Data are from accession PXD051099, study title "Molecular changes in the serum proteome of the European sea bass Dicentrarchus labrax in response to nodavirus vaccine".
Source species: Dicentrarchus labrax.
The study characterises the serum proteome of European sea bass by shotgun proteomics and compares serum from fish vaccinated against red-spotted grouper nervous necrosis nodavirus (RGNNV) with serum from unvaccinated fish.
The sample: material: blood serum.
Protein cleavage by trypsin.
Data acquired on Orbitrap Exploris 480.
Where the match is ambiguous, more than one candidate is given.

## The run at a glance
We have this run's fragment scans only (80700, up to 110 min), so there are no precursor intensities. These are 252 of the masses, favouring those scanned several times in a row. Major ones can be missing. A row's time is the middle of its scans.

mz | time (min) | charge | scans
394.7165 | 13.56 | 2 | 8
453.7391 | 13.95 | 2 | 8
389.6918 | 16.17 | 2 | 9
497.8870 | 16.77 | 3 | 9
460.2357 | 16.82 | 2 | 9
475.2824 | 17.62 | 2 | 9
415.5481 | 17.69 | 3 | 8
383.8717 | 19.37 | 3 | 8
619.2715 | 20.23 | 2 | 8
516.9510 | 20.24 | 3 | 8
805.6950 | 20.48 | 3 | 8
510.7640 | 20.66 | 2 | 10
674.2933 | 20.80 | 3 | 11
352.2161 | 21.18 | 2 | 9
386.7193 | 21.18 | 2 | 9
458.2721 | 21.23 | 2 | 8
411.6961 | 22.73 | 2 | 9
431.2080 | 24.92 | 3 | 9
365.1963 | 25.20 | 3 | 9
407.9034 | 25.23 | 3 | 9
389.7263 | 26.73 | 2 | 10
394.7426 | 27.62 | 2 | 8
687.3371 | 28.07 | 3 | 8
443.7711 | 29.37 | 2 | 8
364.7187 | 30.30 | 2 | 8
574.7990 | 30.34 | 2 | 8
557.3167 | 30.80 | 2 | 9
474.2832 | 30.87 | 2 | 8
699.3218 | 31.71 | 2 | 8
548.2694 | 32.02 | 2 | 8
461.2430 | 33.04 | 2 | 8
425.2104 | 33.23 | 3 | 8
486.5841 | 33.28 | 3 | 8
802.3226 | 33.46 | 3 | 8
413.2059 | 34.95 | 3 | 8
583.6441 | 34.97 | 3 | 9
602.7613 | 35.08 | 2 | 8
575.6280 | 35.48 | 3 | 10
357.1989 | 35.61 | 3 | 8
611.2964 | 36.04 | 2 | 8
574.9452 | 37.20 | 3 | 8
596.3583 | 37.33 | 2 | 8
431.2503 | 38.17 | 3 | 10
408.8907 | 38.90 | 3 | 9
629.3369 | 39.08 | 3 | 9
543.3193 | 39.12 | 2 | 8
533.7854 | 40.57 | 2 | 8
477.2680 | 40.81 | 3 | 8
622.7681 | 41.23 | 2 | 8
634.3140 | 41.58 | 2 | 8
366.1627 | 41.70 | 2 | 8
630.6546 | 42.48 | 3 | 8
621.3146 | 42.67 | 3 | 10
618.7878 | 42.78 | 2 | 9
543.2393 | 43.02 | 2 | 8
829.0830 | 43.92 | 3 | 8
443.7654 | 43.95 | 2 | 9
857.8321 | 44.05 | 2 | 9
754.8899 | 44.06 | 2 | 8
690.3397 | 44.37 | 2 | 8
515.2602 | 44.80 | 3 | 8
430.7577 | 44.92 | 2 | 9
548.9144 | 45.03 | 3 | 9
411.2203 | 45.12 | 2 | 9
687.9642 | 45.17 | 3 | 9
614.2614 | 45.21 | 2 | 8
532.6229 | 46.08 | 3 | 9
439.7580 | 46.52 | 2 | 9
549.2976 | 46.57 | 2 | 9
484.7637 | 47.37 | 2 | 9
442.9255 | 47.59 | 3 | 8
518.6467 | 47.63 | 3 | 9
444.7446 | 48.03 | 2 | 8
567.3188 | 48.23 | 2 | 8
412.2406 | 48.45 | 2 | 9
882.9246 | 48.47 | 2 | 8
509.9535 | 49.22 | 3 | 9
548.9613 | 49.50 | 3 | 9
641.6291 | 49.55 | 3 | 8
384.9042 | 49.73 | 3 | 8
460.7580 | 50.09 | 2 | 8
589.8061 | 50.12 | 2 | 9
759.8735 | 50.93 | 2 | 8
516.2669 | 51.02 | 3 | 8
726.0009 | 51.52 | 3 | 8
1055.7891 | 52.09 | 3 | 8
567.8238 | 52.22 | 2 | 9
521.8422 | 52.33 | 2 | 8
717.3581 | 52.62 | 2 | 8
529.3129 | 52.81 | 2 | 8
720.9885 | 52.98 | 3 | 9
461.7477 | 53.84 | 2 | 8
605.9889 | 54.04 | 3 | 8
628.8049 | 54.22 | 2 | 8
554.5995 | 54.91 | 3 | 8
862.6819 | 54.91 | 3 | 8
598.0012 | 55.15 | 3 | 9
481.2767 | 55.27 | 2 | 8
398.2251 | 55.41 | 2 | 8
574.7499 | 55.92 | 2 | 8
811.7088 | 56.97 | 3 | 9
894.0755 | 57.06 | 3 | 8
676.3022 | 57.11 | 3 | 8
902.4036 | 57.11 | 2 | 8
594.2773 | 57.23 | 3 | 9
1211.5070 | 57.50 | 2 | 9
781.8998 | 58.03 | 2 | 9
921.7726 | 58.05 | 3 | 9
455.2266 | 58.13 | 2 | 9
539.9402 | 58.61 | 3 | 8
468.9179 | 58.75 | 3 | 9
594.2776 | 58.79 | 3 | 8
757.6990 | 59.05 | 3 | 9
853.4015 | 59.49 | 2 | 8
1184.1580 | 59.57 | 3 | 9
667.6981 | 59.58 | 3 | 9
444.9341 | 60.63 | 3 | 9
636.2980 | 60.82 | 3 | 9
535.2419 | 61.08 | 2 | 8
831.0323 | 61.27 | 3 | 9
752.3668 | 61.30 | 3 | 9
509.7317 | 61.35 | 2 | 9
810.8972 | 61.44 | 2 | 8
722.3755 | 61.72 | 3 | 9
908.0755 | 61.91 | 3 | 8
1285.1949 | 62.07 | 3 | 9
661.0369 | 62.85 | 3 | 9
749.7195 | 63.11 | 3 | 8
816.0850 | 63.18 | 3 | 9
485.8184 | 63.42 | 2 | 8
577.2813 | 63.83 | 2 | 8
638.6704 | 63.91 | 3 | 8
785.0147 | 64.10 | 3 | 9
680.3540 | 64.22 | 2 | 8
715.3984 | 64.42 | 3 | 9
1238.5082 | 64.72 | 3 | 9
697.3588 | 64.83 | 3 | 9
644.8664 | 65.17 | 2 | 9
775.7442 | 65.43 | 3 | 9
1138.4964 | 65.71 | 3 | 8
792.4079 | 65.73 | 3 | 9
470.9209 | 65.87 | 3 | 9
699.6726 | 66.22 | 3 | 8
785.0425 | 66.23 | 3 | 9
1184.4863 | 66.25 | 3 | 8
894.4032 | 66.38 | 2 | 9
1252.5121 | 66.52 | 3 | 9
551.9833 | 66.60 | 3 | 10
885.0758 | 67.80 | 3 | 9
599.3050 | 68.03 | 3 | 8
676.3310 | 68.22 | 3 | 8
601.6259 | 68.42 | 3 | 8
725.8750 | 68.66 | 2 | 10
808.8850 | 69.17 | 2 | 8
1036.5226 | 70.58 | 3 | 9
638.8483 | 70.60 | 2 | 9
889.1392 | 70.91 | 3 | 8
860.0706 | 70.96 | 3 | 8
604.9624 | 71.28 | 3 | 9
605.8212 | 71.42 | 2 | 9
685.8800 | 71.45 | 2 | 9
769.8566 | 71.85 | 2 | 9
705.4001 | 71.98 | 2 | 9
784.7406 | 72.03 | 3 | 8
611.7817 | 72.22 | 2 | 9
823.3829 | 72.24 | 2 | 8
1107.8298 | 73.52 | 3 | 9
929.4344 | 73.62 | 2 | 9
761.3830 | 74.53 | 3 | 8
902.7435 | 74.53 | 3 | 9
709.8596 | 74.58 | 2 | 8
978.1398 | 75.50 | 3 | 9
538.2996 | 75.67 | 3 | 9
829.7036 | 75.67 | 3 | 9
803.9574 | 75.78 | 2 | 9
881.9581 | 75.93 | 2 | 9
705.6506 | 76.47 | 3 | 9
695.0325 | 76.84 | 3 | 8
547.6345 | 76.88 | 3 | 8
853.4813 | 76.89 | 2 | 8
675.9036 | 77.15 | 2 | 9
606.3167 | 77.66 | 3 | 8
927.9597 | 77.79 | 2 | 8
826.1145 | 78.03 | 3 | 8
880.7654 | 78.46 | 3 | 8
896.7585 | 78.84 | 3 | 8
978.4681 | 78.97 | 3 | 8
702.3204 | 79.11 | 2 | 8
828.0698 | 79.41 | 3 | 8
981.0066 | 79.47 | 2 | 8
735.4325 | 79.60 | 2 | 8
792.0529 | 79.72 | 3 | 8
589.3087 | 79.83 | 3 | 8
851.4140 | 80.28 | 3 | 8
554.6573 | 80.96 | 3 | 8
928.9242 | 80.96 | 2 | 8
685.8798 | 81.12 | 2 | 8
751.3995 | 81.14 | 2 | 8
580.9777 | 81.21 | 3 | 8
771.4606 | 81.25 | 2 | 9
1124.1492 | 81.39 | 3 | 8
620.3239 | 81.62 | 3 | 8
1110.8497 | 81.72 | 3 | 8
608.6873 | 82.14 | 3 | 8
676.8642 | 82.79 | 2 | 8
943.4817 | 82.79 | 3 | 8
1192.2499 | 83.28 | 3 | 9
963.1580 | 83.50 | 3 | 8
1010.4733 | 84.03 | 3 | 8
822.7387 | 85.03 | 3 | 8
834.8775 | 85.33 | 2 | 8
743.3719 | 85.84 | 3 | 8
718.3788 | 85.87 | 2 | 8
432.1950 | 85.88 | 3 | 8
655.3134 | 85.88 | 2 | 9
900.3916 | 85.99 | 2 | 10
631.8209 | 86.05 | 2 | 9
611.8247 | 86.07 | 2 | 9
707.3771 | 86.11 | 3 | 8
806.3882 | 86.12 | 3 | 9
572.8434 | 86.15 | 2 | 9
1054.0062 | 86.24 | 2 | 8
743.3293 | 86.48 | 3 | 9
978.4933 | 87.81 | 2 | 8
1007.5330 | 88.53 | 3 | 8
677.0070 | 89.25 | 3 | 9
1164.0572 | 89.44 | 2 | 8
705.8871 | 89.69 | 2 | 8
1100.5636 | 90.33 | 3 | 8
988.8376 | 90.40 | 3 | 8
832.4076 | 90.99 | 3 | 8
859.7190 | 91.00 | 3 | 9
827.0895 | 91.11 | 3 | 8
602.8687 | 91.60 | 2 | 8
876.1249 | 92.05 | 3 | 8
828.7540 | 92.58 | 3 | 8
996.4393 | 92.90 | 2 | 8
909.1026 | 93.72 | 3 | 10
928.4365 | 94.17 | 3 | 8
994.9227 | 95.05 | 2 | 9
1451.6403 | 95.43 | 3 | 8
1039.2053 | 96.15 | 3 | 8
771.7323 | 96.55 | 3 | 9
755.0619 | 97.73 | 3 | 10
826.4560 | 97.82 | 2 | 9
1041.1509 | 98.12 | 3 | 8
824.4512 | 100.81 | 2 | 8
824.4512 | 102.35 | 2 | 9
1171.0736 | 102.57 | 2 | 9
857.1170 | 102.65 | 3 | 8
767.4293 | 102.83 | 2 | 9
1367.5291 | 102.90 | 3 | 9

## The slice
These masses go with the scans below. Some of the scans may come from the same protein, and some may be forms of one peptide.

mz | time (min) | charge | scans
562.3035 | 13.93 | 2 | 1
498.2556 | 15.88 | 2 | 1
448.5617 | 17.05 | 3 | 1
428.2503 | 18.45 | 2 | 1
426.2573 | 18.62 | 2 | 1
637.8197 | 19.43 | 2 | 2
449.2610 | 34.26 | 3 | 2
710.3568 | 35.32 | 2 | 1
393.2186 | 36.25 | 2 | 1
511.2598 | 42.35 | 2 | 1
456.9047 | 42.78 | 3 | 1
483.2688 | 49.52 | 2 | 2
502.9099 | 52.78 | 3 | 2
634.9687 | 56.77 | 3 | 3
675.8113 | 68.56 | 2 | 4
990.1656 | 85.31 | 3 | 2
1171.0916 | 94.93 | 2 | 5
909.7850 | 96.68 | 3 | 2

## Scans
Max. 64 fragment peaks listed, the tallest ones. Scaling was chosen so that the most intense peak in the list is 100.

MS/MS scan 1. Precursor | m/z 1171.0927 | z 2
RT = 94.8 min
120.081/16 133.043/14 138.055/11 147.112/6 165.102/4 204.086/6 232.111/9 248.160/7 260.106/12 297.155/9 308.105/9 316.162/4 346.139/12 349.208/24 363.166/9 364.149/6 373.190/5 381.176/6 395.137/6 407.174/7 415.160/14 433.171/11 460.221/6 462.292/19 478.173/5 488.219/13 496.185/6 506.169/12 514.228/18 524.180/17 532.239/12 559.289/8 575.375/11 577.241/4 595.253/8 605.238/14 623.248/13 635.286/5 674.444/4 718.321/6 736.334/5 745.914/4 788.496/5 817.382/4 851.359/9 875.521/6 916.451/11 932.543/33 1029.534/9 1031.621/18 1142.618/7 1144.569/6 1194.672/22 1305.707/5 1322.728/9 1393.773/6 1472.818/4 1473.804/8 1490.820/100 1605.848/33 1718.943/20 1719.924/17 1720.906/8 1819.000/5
Peak annotations: y1 147.112, y2 248.160, y3 349.208, y4 462.292, y5 575.375, y6 674.444, y8 875.521, y9 932.543, y11 1194.672, y12 1322.728, y13 1393.773, y14 1490.820, y14^2+ 745.914, y15 1605.848, y16 1718.943, b3 364.149, b4 524.180, b5 623.248, b6 736.334, b7 851.359, y12-NH3 1305.707, y14-H2O 1472.818, y14-NH3 1473.804, b3-H2O 346.139, b4-H2O 506.169, b5-H2O 605.238, b6-H2O 718.321, a4 496.185, a5 595.253, int. C(+57.02)V-CO 232.111, int. C(+57.02)V 260.106, int. PAQ 297.155, int. FC(+57.02) 308.105, int. AQY 363.166, int. C(+57.02)VL 373.190, int. SFC(+57.02) 395.137, int. FC(+57.02)V 407.174, int. PAQY 460.221, int. C(+57.02)VLD 488.219, int. PAQYV 559.289, immonium F 120.081, immonium C(cam) 133.043
Match: ESFC(+57.02)VLDPAQYVGSNVIITTK, 0.99

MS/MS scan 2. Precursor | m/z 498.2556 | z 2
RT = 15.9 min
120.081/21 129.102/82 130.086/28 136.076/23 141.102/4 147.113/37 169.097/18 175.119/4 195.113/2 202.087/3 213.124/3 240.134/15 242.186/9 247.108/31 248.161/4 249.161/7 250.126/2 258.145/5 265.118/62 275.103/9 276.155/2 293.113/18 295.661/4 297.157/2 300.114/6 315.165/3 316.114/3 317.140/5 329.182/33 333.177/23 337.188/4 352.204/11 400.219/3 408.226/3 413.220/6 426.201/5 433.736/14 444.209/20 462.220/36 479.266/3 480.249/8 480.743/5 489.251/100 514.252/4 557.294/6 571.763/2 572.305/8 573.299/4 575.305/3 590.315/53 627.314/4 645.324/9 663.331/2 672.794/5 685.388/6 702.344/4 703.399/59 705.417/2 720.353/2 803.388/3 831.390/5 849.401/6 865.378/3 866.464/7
Peak annotations: y1 147.113, y2 276.155, y3 333.177, y4 462.220, y5 590.315, y5^2+ 295.661, y6 703.399, y6^2+ 352.204, y7 866.464, y7^2+ 433.736, b2 293.113, b5 663.331, b6 720.353, b7 849.401, y1-H2O 129.102, y1-NH3 130.086, y2-H2O 258.145, y3-H2O 315.165, y4-H2O 444.209, y5-H2O 572.305, y6-H2O 685.388, b2-H2O 275.103, b5-H2O 645.324, b6-H2O 702.344, b7-H2O 831.390, a2 265.118, prec-H2O^2+ 489.251, int. LK 242.186, int. EGE 316.114, immonium Y 136.076
Match: EYLKEGEK, 0.99

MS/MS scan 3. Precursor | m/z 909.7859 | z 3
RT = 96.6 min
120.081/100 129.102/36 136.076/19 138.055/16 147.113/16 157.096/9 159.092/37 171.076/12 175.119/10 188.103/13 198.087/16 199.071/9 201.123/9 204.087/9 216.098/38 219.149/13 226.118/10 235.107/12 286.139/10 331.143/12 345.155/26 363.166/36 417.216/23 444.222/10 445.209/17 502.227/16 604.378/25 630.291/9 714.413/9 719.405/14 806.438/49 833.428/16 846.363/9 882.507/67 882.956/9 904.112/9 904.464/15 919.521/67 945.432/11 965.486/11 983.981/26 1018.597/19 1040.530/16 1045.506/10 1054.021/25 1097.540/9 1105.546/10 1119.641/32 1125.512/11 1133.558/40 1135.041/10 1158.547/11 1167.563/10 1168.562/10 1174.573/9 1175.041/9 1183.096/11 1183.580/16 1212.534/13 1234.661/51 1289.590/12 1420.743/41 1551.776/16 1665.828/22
Peak annotations: y1 147.113, y5 604.378, y6 719.405, y7 806.438, y8 919.521, y9 1018.597, y10 1119.641, y11 1234.661, y12 1420.743, y13 1551.776, y14 1665.828, y14^2+ 833.428, y15^2+ 882.956, y17^2+ 983.981, y18^2+ 1040.530, y20^2+ 1133.558, y21^2+ 1183.096, b2 216.098, b3 363.166, y1-H2O 129.102, y21-NH3^2+ 1174.573, b2-H2O 198.087, b2-NH3 199.071, b3-H2O 345.155, b4-H2O 444.222, b4-NH3 445.209, b5-NH3 502.227, b6-H2O 630.291, b9-H2O 945.432, b11-H2O 1158.547, b12-H2O 1289.590, a2 188.103, prec-NH3^3+ 904.112, int. VG 157.096, int. IS 201.123, int. SF 235.107, int. VGE 286.139, immonium F 120.081, immonium W 159.092
Match: QSFVGEISDVNMWDTVLSDSTIRK, 0.90

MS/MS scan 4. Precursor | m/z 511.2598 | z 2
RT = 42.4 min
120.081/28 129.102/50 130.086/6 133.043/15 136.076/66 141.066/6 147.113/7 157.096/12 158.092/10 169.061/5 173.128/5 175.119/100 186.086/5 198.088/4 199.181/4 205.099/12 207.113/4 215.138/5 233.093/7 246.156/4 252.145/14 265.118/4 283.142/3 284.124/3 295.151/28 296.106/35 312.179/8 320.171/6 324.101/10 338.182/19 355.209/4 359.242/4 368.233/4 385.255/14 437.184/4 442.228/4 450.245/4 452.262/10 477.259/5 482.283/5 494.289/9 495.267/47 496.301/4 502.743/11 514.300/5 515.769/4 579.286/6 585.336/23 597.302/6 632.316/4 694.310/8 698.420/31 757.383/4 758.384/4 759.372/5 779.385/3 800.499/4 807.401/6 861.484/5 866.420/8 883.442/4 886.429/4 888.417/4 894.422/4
Peak annotations: y1 175.119, y3 385.255, y4 514.300, y5 585.336, y6 698.420, y7 861.484, b2 324.101, b3 437.184, y1-NH3 158.092, y3-NH3 368.233, a1 133.043, a2 296.106, prec-NH3^2+ 502.743, immonium Y 136.076
Match: C(+57.02)YLAEPLR, 0.99

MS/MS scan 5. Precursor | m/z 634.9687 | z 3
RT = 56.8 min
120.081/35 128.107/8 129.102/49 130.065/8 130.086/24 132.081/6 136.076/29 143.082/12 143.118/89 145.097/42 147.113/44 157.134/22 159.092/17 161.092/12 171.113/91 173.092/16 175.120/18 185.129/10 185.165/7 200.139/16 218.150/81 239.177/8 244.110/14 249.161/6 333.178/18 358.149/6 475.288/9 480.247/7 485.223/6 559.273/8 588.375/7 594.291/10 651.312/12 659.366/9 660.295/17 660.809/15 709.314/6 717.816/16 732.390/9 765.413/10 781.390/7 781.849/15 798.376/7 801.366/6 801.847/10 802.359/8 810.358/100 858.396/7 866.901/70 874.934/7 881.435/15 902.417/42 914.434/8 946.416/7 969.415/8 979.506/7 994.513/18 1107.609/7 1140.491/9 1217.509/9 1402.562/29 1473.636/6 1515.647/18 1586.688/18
Peak annotations: y1 147.113, y2 218.150, y3 333.178, y4 480.247, y5 594.291, y6 651.312, y7 798.376, y9^2+ 559.273, y11^2+ 660.295, y12^2+ 717.816, y13^2+ 781.849, y14^2+ 810.358, y15^2+ 866.901, y16^2+ 902.417, b2 171.113, y1-H2O 129.102, y1-NH3 130.086, y2-H2O 200.139, y12-NH3^2+ 709.314, y14-H2O^2+ 801.366, y14-NH3^2+ 801.847, y15-NH3^2+ 858.396, a2 143.118, int. AL-CO 157.134, int. AL 185.129, immonium F 120.081, immonium Y 136.076
Match: VALGQDSDRYFGNFDAK, 0.99

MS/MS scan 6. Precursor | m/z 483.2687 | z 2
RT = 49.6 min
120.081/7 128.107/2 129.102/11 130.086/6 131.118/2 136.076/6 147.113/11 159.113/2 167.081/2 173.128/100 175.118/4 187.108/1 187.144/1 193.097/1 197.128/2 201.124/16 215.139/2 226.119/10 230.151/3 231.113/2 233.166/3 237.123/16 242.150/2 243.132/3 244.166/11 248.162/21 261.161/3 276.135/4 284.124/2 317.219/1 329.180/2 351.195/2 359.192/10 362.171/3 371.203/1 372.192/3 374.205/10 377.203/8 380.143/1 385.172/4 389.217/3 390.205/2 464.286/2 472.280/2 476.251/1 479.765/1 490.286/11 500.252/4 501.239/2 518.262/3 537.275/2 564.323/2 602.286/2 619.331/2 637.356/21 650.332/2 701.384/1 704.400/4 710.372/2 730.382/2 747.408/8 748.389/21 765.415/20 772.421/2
Peak annotations: y1 147.113, y2 248.162, y3 377.203, y4 490.286, y5 637.356, y6 765.415, b2 201.124, b3 329.180, b4 476.251, y1-H2O 129.102, y1-NH3 130.086, y2-H2O 230.151, y3-H2O 359.192, y4-H2O 472.280, y6-H2O 747.408, y6-NH3 748.389, y6-H2O^2+ 374.205, a2 173.128, int. LE-CO 215.139, int. FL-CO 233.166, int. LQ 242.150, int. LE 243.132, int. FL 261.161, int. QF 276.135, int. FLE-H2O 372.192, int. LQF 389.217, int. FLE 390.205, int. QFLE 518.262, immonium F 120.081
Match: SLQFLETK, 0.99

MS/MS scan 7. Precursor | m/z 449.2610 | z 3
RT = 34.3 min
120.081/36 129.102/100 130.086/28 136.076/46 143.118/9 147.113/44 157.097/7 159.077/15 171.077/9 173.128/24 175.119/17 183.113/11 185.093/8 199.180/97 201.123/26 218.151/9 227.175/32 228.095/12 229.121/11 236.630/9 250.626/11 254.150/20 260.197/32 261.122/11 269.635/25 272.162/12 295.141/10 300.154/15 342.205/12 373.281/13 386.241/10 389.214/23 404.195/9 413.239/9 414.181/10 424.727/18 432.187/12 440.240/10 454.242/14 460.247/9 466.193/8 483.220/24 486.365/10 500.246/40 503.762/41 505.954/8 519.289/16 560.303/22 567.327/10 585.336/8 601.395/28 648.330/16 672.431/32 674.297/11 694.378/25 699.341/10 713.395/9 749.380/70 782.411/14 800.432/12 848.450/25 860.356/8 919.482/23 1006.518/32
Peak annotations: y1 175.119, y4 519.289, y5 648.330, y6 749.380, y7 848.450, y7^2+ 424.727, y8 919.482, y8^2+ 460.247, y9 1006.518, y9^2+ 503.762, y10^2+ 560.303, b2 227.175, a2 199.180, int. ISA-H2O 254.150, int. ISA 272.162
Match: LIISAVTESKER, 0.99

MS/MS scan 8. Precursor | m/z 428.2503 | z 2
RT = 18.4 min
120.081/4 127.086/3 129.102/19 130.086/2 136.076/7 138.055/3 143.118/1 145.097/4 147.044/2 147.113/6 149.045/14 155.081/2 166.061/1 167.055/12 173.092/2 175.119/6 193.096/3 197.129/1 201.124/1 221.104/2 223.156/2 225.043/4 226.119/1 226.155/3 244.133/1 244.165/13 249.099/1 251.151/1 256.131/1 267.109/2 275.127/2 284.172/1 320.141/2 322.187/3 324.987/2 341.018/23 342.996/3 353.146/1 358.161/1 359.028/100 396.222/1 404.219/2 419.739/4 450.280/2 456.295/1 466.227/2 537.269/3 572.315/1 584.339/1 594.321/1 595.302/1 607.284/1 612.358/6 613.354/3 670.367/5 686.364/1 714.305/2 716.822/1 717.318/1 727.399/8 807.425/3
Peak annotations: y1 147.113, y2 244.165, y7 727.399, b2 244.133, y1-H2O 129.102, y1-NH3 130.086, y2-H2O 226.155, b2-H2O 226.119, b6-H2O 594.321, b6-NH3 595.302, prec-NH3^2+ 419.739
Match: KDGPTLPK, 0.55 or something unlisted, 0.45

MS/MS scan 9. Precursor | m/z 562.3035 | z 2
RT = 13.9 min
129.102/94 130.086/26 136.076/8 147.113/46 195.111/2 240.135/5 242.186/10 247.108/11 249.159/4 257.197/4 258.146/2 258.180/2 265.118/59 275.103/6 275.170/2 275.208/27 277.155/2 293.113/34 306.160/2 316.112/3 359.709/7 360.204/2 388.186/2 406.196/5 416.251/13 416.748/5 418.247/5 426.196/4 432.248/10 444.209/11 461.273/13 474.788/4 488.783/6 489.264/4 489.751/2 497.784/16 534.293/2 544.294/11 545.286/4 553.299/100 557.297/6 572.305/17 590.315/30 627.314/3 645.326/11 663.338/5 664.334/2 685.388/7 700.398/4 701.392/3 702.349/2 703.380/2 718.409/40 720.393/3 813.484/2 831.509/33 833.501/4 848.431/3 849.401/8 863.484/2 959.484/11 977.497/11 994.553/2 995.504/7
Against scan 2, this peptide measures about 128.10 Da heavier. Shared peaks include that scan's b2, b5, b7 and y1. Shifted by that mass, divided by the ion's charge: scan 2's y3 to 461.273 (y4 here), y4 to 590.315 (y5 here), y5 to 718.409 (y6 here), y5^2+ to 359.709 (y6^2+ here), y6^2+ to 416.251 (y7^2+ here).
Peak annotations: y1 147.113, y2 275.208, y4 461.273, y5 590.315, y6 718.409, y6^2+ 359.709, y7^2+ 416.251, y8 994.553, y8^2+ 497.784, b2 293.113, b3 406.196, b4 534.293, b5 663.338, b7 849.401, b8 977.497, y1-H2O 129.102, y1-NH3 130.086, y2-H2O 257.197, y2-NH3 258.180, y5-H2O 572.305, y6-H2O 700.398, y7-H2O 813.484, b2-H2O 275.103, b3-H2O 388.186, b5-H2O 645.326, b6-H2O 702.349, b8-H2O 959.484, a2 265.118, prec-H2O^2+ 553.299, int. KE-H2O 240.135, int. LK 242.186, int. YL-CO 249.159, int. KE 258.146, int. YL 277.155, int. EGE 316.112, int. KEGE 444.209, immonium Y 136.076
Match: EYLKEGEKK, 0.99

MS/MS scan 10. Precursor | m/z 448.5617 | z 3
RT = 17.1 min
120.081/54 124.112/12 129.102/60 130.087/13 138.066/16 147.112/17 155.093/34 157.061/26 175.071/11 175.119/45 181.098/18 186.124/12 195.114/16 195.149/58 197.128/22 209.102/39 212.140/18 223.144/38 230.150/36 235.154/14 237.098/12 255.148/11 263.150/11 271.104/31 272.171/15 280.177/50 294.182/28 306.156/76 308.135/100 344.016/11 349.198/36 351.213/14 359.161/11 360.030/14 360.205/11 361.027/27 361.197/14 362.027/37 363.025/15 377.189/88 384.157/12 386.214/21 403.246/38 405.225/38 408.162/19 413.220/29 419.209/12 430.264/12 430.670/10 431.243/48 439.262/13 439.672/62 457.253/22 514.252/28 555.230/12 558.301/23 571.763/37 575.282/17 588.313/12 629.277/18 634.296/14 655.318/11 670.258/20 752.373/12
Peak annotations: y1 175.119, y2 272.171, y3 386.214, y4 457.253, y5 558.301, b3 361.197, b3^2+ 181.098, b5 575.282, y2-NH3 255.148, y7-NH3 752.373, b6-NH3 655.318
Match: KMTVDPNTANPR, 0.40 or something unlisted, 0.60

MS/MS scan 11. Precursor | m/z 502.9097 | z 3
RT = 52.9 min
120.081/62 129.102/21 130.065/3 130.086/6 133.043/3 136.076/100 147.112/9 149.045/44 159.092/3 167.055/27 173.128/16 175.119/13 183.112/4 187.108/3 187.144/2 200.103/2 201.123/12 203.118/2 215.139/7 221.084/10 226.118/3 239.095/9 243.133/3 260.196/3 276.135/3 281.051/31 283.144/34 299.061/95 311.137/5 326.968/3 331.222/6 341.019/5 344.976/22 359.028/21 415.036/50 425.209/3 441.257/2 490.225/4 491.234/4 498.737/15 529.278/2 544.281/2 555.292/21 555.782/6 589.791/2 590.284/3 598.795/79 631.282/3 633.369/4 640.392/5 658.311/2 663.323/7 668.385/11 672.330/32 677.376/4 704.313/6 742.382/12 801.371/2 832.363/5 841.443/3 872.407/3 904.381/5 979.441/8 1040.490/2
Peak annotations: y1 175.119, y2 331.222, y6^2+ 425.209, y7^2+ 498.737, y9^2+ 598.795, y10^2+ 672.330, b2 311.137, b5 658.311, y4-NH3 544.281, y5-NH3 704.313, y6-NH3 832.363, y7-NH3 979.441, y7-NH3^2+ 490.225, y9-H2O^2+ 589.791, y9-NH3^2+ 590.284, y10-H2O^2+ 663.323, a2 283.144, int. SI-CO 173.128, int. SI-H2O 183.112, int. SI 201.123, int. FQ 276.135, immonium F 120.081, immonium C(cam) 133.043, immonium Y 136.076
Match: YFSIFQC(+57.02)TERR, 0.99

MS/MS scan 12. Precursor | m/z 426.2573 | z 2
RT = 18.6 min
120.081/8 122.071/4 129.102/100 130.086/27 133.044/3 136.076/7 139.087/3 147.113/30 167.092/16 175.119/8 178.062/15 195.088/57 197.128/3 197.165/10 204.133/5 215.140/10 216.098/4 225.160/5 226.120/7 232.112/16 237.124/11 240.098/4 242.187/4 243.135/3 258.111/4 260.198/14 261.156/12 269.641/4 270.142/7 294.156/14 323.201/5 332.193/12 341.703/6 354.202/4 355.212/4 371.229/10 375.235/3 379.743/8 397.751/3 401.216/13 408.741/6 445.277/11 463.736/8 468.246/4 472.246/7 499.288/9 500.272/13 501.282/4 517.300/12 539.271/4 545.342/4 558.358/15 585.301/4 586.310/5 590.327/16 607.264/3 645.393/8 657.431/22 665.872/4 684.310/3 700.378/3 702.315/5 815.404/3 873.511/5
Peak annotations: y1 147.113, y2 204.133, y3 261.156, y4 332.193, y5 445.277, y6 558.358, y7 657.431, y8^2+ 397.751, b2 195.088, b3 294.156, y1-H2O 129.102, y1-NH3 130.086, a2 167.092
Match: GHVILAGGK, 0.99

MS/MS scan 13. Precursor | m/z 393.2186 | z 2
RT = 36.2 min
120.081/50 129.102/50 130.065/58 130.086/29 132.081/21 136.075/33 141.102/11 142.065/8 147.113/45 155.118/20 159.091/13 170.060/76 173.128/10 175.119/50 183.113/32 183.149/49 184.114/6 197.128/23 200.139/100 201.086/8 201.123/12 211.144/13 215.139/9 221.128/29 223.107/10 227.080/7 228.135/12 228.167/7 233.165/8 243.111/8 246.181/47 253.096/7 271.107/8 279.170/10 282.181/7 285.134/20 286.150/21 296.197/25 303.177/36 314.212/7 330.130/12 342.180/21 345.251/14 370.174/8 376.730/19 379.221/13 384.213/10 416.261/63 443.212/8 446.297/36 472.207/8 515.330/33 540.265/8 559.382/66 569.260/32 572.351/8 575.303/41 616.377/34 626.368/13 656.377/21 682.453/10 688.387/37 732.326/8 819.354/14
Peak annotations: nothing assigned
Match: none found

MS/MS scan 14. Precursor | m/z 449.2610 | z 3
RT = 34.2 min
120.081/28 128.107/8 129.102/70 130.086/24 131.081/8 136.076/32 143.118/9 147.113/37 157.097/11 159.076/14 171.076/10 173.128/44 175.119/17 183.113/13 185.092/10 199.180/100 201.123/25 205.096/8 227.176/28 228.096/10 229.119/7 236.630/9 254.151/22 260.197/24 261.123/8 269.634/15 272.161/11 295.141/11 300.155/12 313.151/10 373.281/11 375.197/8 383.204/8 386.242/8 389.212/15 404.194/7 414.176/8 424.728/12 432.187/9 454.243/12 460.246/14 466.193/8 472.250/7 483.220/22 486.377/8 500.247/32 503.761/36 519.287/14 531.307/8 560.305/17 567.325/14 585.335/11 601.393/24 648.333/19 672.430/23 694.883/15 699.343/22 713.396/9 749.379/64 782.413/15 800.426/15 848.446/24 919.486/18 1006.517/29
The same precursor as scan 7 and at about the same time. The peaks in common include that scan's y6, y7, y7^2+, y8, y8^2+, y9, y9^2+ and y10^2+.
Peak annotations: y1 175.119, y4 519.287, y5 648.333, y6 749.379, y6^2+ 375.197, y7 848.446, y7^2+ 424.728, y8 919.486, y8^2+ 460.246, y9 1006.517, y9^2+ 503.761, y10^2+ 560.305, b2 227.176, a2 199.180, int. ISA-H2O 254.151, int. ISA 272.161
Match: LIISAVTESKER, 0.99

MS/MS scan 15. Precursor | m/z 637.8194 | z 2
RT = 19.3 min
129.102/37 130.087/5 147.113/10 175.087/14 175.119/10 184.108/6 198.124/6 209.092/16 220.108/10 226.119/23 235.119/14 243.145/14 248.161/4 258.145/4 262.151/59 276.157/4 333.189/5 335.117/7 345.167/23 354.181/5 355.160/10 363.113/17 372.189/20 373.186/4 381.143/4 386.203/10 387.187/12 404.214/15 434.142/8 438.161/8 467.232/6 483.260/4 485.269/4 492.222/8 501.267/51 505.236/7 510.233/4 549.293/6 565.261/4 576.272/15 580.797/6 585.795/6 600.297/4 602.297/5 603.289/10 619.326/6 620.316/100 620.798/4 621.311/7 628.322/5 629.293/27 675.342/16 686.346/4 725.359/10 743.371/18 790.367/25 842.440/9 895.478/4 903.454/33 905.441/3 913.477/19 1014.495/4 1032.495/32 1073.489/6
Peak annotations: nothing assigned
Match: unknown

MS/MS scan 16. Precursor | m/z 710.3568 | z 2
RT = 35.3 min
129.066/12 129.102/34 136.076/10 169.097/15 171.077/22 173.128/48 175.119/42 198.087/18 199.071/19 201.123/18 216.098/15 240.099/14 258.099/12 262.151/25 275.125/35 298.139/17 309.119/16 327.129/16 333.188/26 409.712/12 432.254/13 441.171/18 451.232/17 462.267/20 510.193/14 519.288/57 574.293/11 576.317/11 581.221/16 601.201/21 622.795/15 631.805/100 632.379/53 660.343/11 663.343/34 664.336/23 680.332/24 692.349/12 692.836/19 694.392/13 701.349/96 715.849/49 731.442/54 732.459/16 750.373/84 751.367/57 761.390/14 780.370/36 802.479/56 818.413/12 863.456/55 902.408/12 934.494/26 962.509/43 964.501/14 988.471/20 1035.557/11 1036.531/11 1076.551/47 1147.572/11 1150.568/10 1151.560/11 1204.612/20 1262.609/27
Peak annotations: y1 175.119, y2 262.151, y3 333.188, y4 432.254, y5 519.288, y6 632.379, y7 731.442, y8 802.479, y9 962.509, y10 1076.551, y11 1204.612, b2 216.098, b2-H2O 198.087, b2-NH3 199.071, b3-NH3 327.129, b4-NH3 441.171, b5-NH3 601.201, prec-H2O^2+ 701.349
Match: QSQNC(+57.02)AVLSVASR, 0.99

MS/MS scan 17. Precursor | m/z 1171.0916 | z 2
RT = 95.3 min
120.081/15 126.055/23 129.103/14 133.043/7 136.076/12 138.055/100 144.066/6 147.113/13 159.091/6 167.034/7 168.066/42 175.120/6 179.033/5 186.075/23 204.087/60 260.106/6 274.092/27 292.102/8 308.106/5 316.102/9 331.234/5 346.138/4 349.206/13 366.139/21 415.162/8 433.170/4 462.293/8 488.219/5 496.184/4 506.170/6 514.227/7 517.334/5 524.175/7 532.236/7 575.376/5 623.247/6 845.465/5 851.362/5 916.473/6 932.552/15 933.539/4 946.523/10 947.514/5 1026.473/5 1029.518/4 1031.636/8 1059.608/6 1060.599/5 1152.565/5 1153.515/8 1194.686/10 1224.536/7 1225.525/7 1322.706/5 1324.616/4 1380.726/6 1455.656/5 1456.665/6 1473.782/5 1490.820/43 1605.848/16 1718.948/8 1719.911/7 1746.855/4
Same precursor as scan 1. The peaks in common include scan 1's y4, y5, y9, y11, y12, y14, y15 and y16.
Peak annotations: y1 147.113, y3 349.206, y4 462.293, y5 575.376, y9 932.552, y11 1194.686, y12 1322.706, y14 1490.820, y15 1605.848, y16 1718.948, b4 524.175, b5 623.247, b7 851.362, y1-H2O 129.103, y14-NH3 1473.782, b3-H2O 346.138, b4-H2O 506.170, a4 496.184, int. C(+57.02)VLD 488.219, immonium F 120.081, immonium C(cam) 133.043, immonium Y 136.076
Match: ESFC(+57.02)VLDPAQYVGSNVIITTK, 0.99

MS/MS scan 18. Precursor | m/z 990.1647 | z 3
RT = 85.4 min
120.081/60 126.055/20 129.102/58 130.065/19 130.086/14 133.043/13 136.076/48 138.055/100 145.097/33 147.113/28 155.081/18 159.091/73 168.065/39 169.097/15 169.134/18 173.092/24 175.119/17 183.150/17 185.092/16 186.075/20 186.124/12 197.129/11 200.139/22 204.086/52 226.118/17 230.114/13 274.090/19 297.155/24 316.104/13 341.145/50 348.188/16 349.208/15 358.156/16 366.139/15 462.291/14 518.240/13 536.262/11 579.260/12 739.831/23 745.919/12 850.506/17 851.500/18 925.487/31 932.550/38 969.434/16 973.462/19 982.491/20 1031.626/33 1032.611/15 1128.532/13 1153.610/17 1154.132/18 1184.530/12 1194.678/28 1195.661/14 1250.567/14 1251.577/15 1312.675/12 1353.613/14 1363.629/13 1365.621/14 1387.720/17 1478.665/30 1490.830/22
Against scan 1, this peptide measures about 627.30 Da heavier. Shared peaks include scan 1's y1, y3, y4, y9, y11, y14 and y14^2+. Moved by the same mass: that scan's b5 to 1250.567 (b10 here), b6 to 1363.629 (b11 here), b7 to 1478.665 (b12 here).
Peak annotations: y1 147.113, y3 349.208, y4 462.291, y9 932.550, y10 1031.626, y11 1194.678, y14 1490.830, y14^2+ 745.919, b10 1250.567, b11 1363.629, b12 1478.665, b12^2+ 739.831, b16^2+ 969.434, y1-H2O 129.102, y1-NH3 130.086, b8-H2O 973.462, a2 183.150, int. PAQ 297.155, immonium F 120.081, immonium C(cam) 133.043, immonium Y 136.076, b10 M+1 1251.577
Match: LPEC(+57.02)KESFC(+57.02)VLDPAQYVGSNVIITTK, 0.90

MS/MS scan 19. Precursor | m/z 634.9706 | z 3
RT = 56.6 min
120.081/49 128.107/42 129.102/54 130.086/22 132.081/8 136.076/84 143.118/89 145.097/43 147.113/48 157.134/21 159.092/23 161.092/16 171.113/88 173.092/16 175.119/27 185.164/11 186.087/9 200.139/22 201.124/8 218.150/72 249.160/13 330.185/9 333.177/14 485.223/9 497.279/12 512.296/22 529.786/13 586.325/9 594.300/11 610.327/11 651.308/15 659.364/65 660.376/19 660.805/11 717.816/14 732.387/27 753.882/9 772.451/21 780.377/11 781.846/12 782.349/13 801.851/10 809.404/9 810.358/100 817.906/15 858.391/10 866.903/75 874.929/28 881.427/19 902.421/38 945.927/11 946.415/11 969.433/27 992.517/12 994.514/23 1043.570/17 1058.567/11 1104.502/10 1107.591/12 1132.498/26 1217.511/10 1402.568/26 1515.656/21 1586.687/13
The same precursor as scan 5 and at about the same time. The peaks in common include that scan's y2, y3, y6, y12^2+, y13^2+, y14^2+, y15^2+ and y16^2+.
Peak annotations: y1 147.113, y2 218.150, y3 333.177, y6 651.308, y12^2+ 717.816, y13^2+ 781.846, y14^2+ 810.358, y15^2+ 866.903, y16^2+ 902.421, b2 171.113, y1-H2O 129.102, y1-NH3 130.086, y2-H2O 200.139, y2-NH3 201.124, y7-H2O 780.377, y14-NH3^2+ 801.851, y15-NH3^2+ 858.391, a2 143.118, int. GQ 186.087, immonium F 120.081, immonium Y 136.076, y13^2+ M+1 782.349
Match: VALGQDSDRYFGNFDAK, 0.99

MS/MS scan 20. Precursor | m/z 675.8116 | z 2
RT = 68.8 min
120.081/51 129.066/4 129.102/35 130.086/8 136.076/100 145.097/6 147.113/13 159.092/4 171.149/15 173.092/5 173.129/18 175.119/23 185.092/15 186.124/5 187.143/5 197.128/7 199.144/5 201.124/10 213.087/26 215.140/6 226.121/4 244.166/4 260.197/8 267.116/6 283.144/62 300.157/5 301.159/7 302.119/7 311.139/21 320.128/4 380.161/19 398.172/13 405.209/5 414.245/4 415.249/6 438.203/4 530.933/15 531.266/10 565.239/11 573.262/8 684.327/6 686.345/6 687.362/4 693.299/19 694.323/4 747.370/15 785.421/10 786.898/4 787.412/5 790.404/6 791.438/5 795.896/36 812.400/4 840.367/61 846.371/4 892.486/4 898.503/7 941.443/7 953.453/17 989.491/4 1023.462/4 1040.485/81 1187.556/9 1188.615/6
Peak annotations: y1 175.119, y3 405.209, y4 565.239, y5 693.299, y6 840.367, y7 953.453, y8 1040.485, y9 1187.556, b2 311.139, b3 398.172, y8-NH3 1023.462, b3-H2O 380.161, a2 283.144, int. SI-CO 173.129, int. SI 201.124, immonium F 120.081, immonium Y 136.076
Match: YFSIFQC(+57.02)TER, 0.99

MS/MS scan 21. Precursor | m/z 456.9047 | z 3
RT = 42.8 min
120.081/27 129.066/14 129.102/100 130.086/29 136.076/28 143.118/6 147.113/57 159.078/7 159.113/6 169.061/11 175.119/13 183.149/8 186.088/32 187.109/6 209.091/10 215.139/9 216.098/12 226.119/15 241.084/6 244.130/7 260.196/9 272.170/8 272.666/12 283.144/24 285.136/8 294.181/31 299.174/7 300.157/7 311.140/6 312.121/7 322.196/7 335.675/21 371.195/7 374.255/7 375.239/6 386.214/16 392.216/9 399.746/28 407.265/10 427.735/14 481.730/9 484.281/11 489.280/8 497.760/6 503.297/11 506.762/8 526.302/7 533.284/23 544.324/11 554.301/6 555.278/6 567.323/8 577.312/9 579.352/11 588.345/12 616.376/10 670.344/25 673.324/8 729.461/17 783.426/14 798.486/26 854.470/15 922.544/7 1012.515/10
Peak annotations: y1 175.119, y2 272.170, y3 386.214, y4 533.284, y5 670.344, y5^2+ 335.675, y6 783.426, y6^2+ 392.216, y7 854.470, y7^2+ 427.735, y8^2+ 484.281, y10^2+ 577.312, b2 216.098, int. ADI 300.157, int. ADIA 371.195, immonium F 120.081
Match: TNADIALHFNPR, 0.99

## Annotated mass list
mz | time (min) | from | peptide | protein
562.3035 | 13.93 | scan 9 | EYLKEGEKK | Sushi domain-containing protein (A0A8C4NRY6)
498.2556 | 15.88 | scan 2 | EYLKEGEK | Sushi domain-containing protein (A0A8C4NRY6)
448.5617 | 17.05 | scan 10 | KMTVDPNTANPR (only a guess) | -
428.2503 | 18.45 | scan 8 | KDGPTLPK (uncertain) | H15 domain-containing protein (A0A8C4DN57), if the peptide is right
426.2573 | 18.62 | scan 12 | GHVILAGGK | Pentraxin family member (A0A8P4GGZ5)
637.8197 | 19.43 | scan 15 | not assigned | -
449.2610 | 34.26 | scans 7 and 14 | LIISAVTESKER | H15 domain-containing protein (A0A8C4DN57)
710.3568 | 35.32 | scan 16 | QSQNC(+57.02)AVLSVASR | C-type lectin domain family 3 member B (A0A8C4DZC9)
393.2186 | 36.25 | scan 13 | not assigned | -
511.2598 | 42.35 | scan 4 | C(+57.02)YLAEPLR | C-type lectin domain family 3 member B (A0A8C4DZC9)
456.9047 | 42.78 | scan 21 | TNADIALHFNPR | Galectin (A0A8C4DDN3)
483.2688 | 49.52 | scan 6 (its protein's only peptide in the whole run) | SLQFLETK | C2H2-type domain-containing protein (A0A8C4F176) (rests on one peptide)
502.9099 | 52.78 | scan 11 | YFSIFQC(+57.02)TERR | Sushi domain-containing protein (A0A8C4NRY6)
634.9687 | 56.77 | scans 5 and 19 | VALGQDSDRYFGNFDAK | Pentraxin family member (A0A8P4GGZ5)
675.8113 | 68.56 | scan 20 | YFSIFQC(+57.02)TER | Sushi domain-containing protein (A0A8C4NRY6)
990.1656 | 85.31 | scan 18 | LPEC(+57.02)KESFC(+57.02)VLDPAQYVGSNVIITTK | Sushi domain-containing protein (A0A8C4NRY6)
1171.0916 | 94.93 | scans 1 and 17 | ESFC(+57.02)VLDPAQYVGSNVIITTK | Sushi domain-containing protein (A0A8C4NRY6)
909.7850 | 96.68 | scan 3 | QSFVGEISDVNMWDTVLSDSTIRK | Pentraxin family member (A0A8P4GGZ5)

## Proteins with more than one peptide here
- Scans 1, 2, 9, 11, 17, 18 and 20: 6 peptides of Sushi domain-containing protein (A0A8C4NRY6). These scans cover residues 168-202 and 211-221 of its 236 residues.
- Scans 3, 5, 12 and 19: 3 peptides of Pentraxin family member (LOC127356677, A0A8P4GGZ5). These scans cover residues 152-201 of its 234 residues.
- Scans 4 and 16: 2 peptides of C-type lectin domain family 3 member B (LOC127358487, A0A8C4DZC9). These scans cover residues 78-85 and 168-180 of its 201 residues.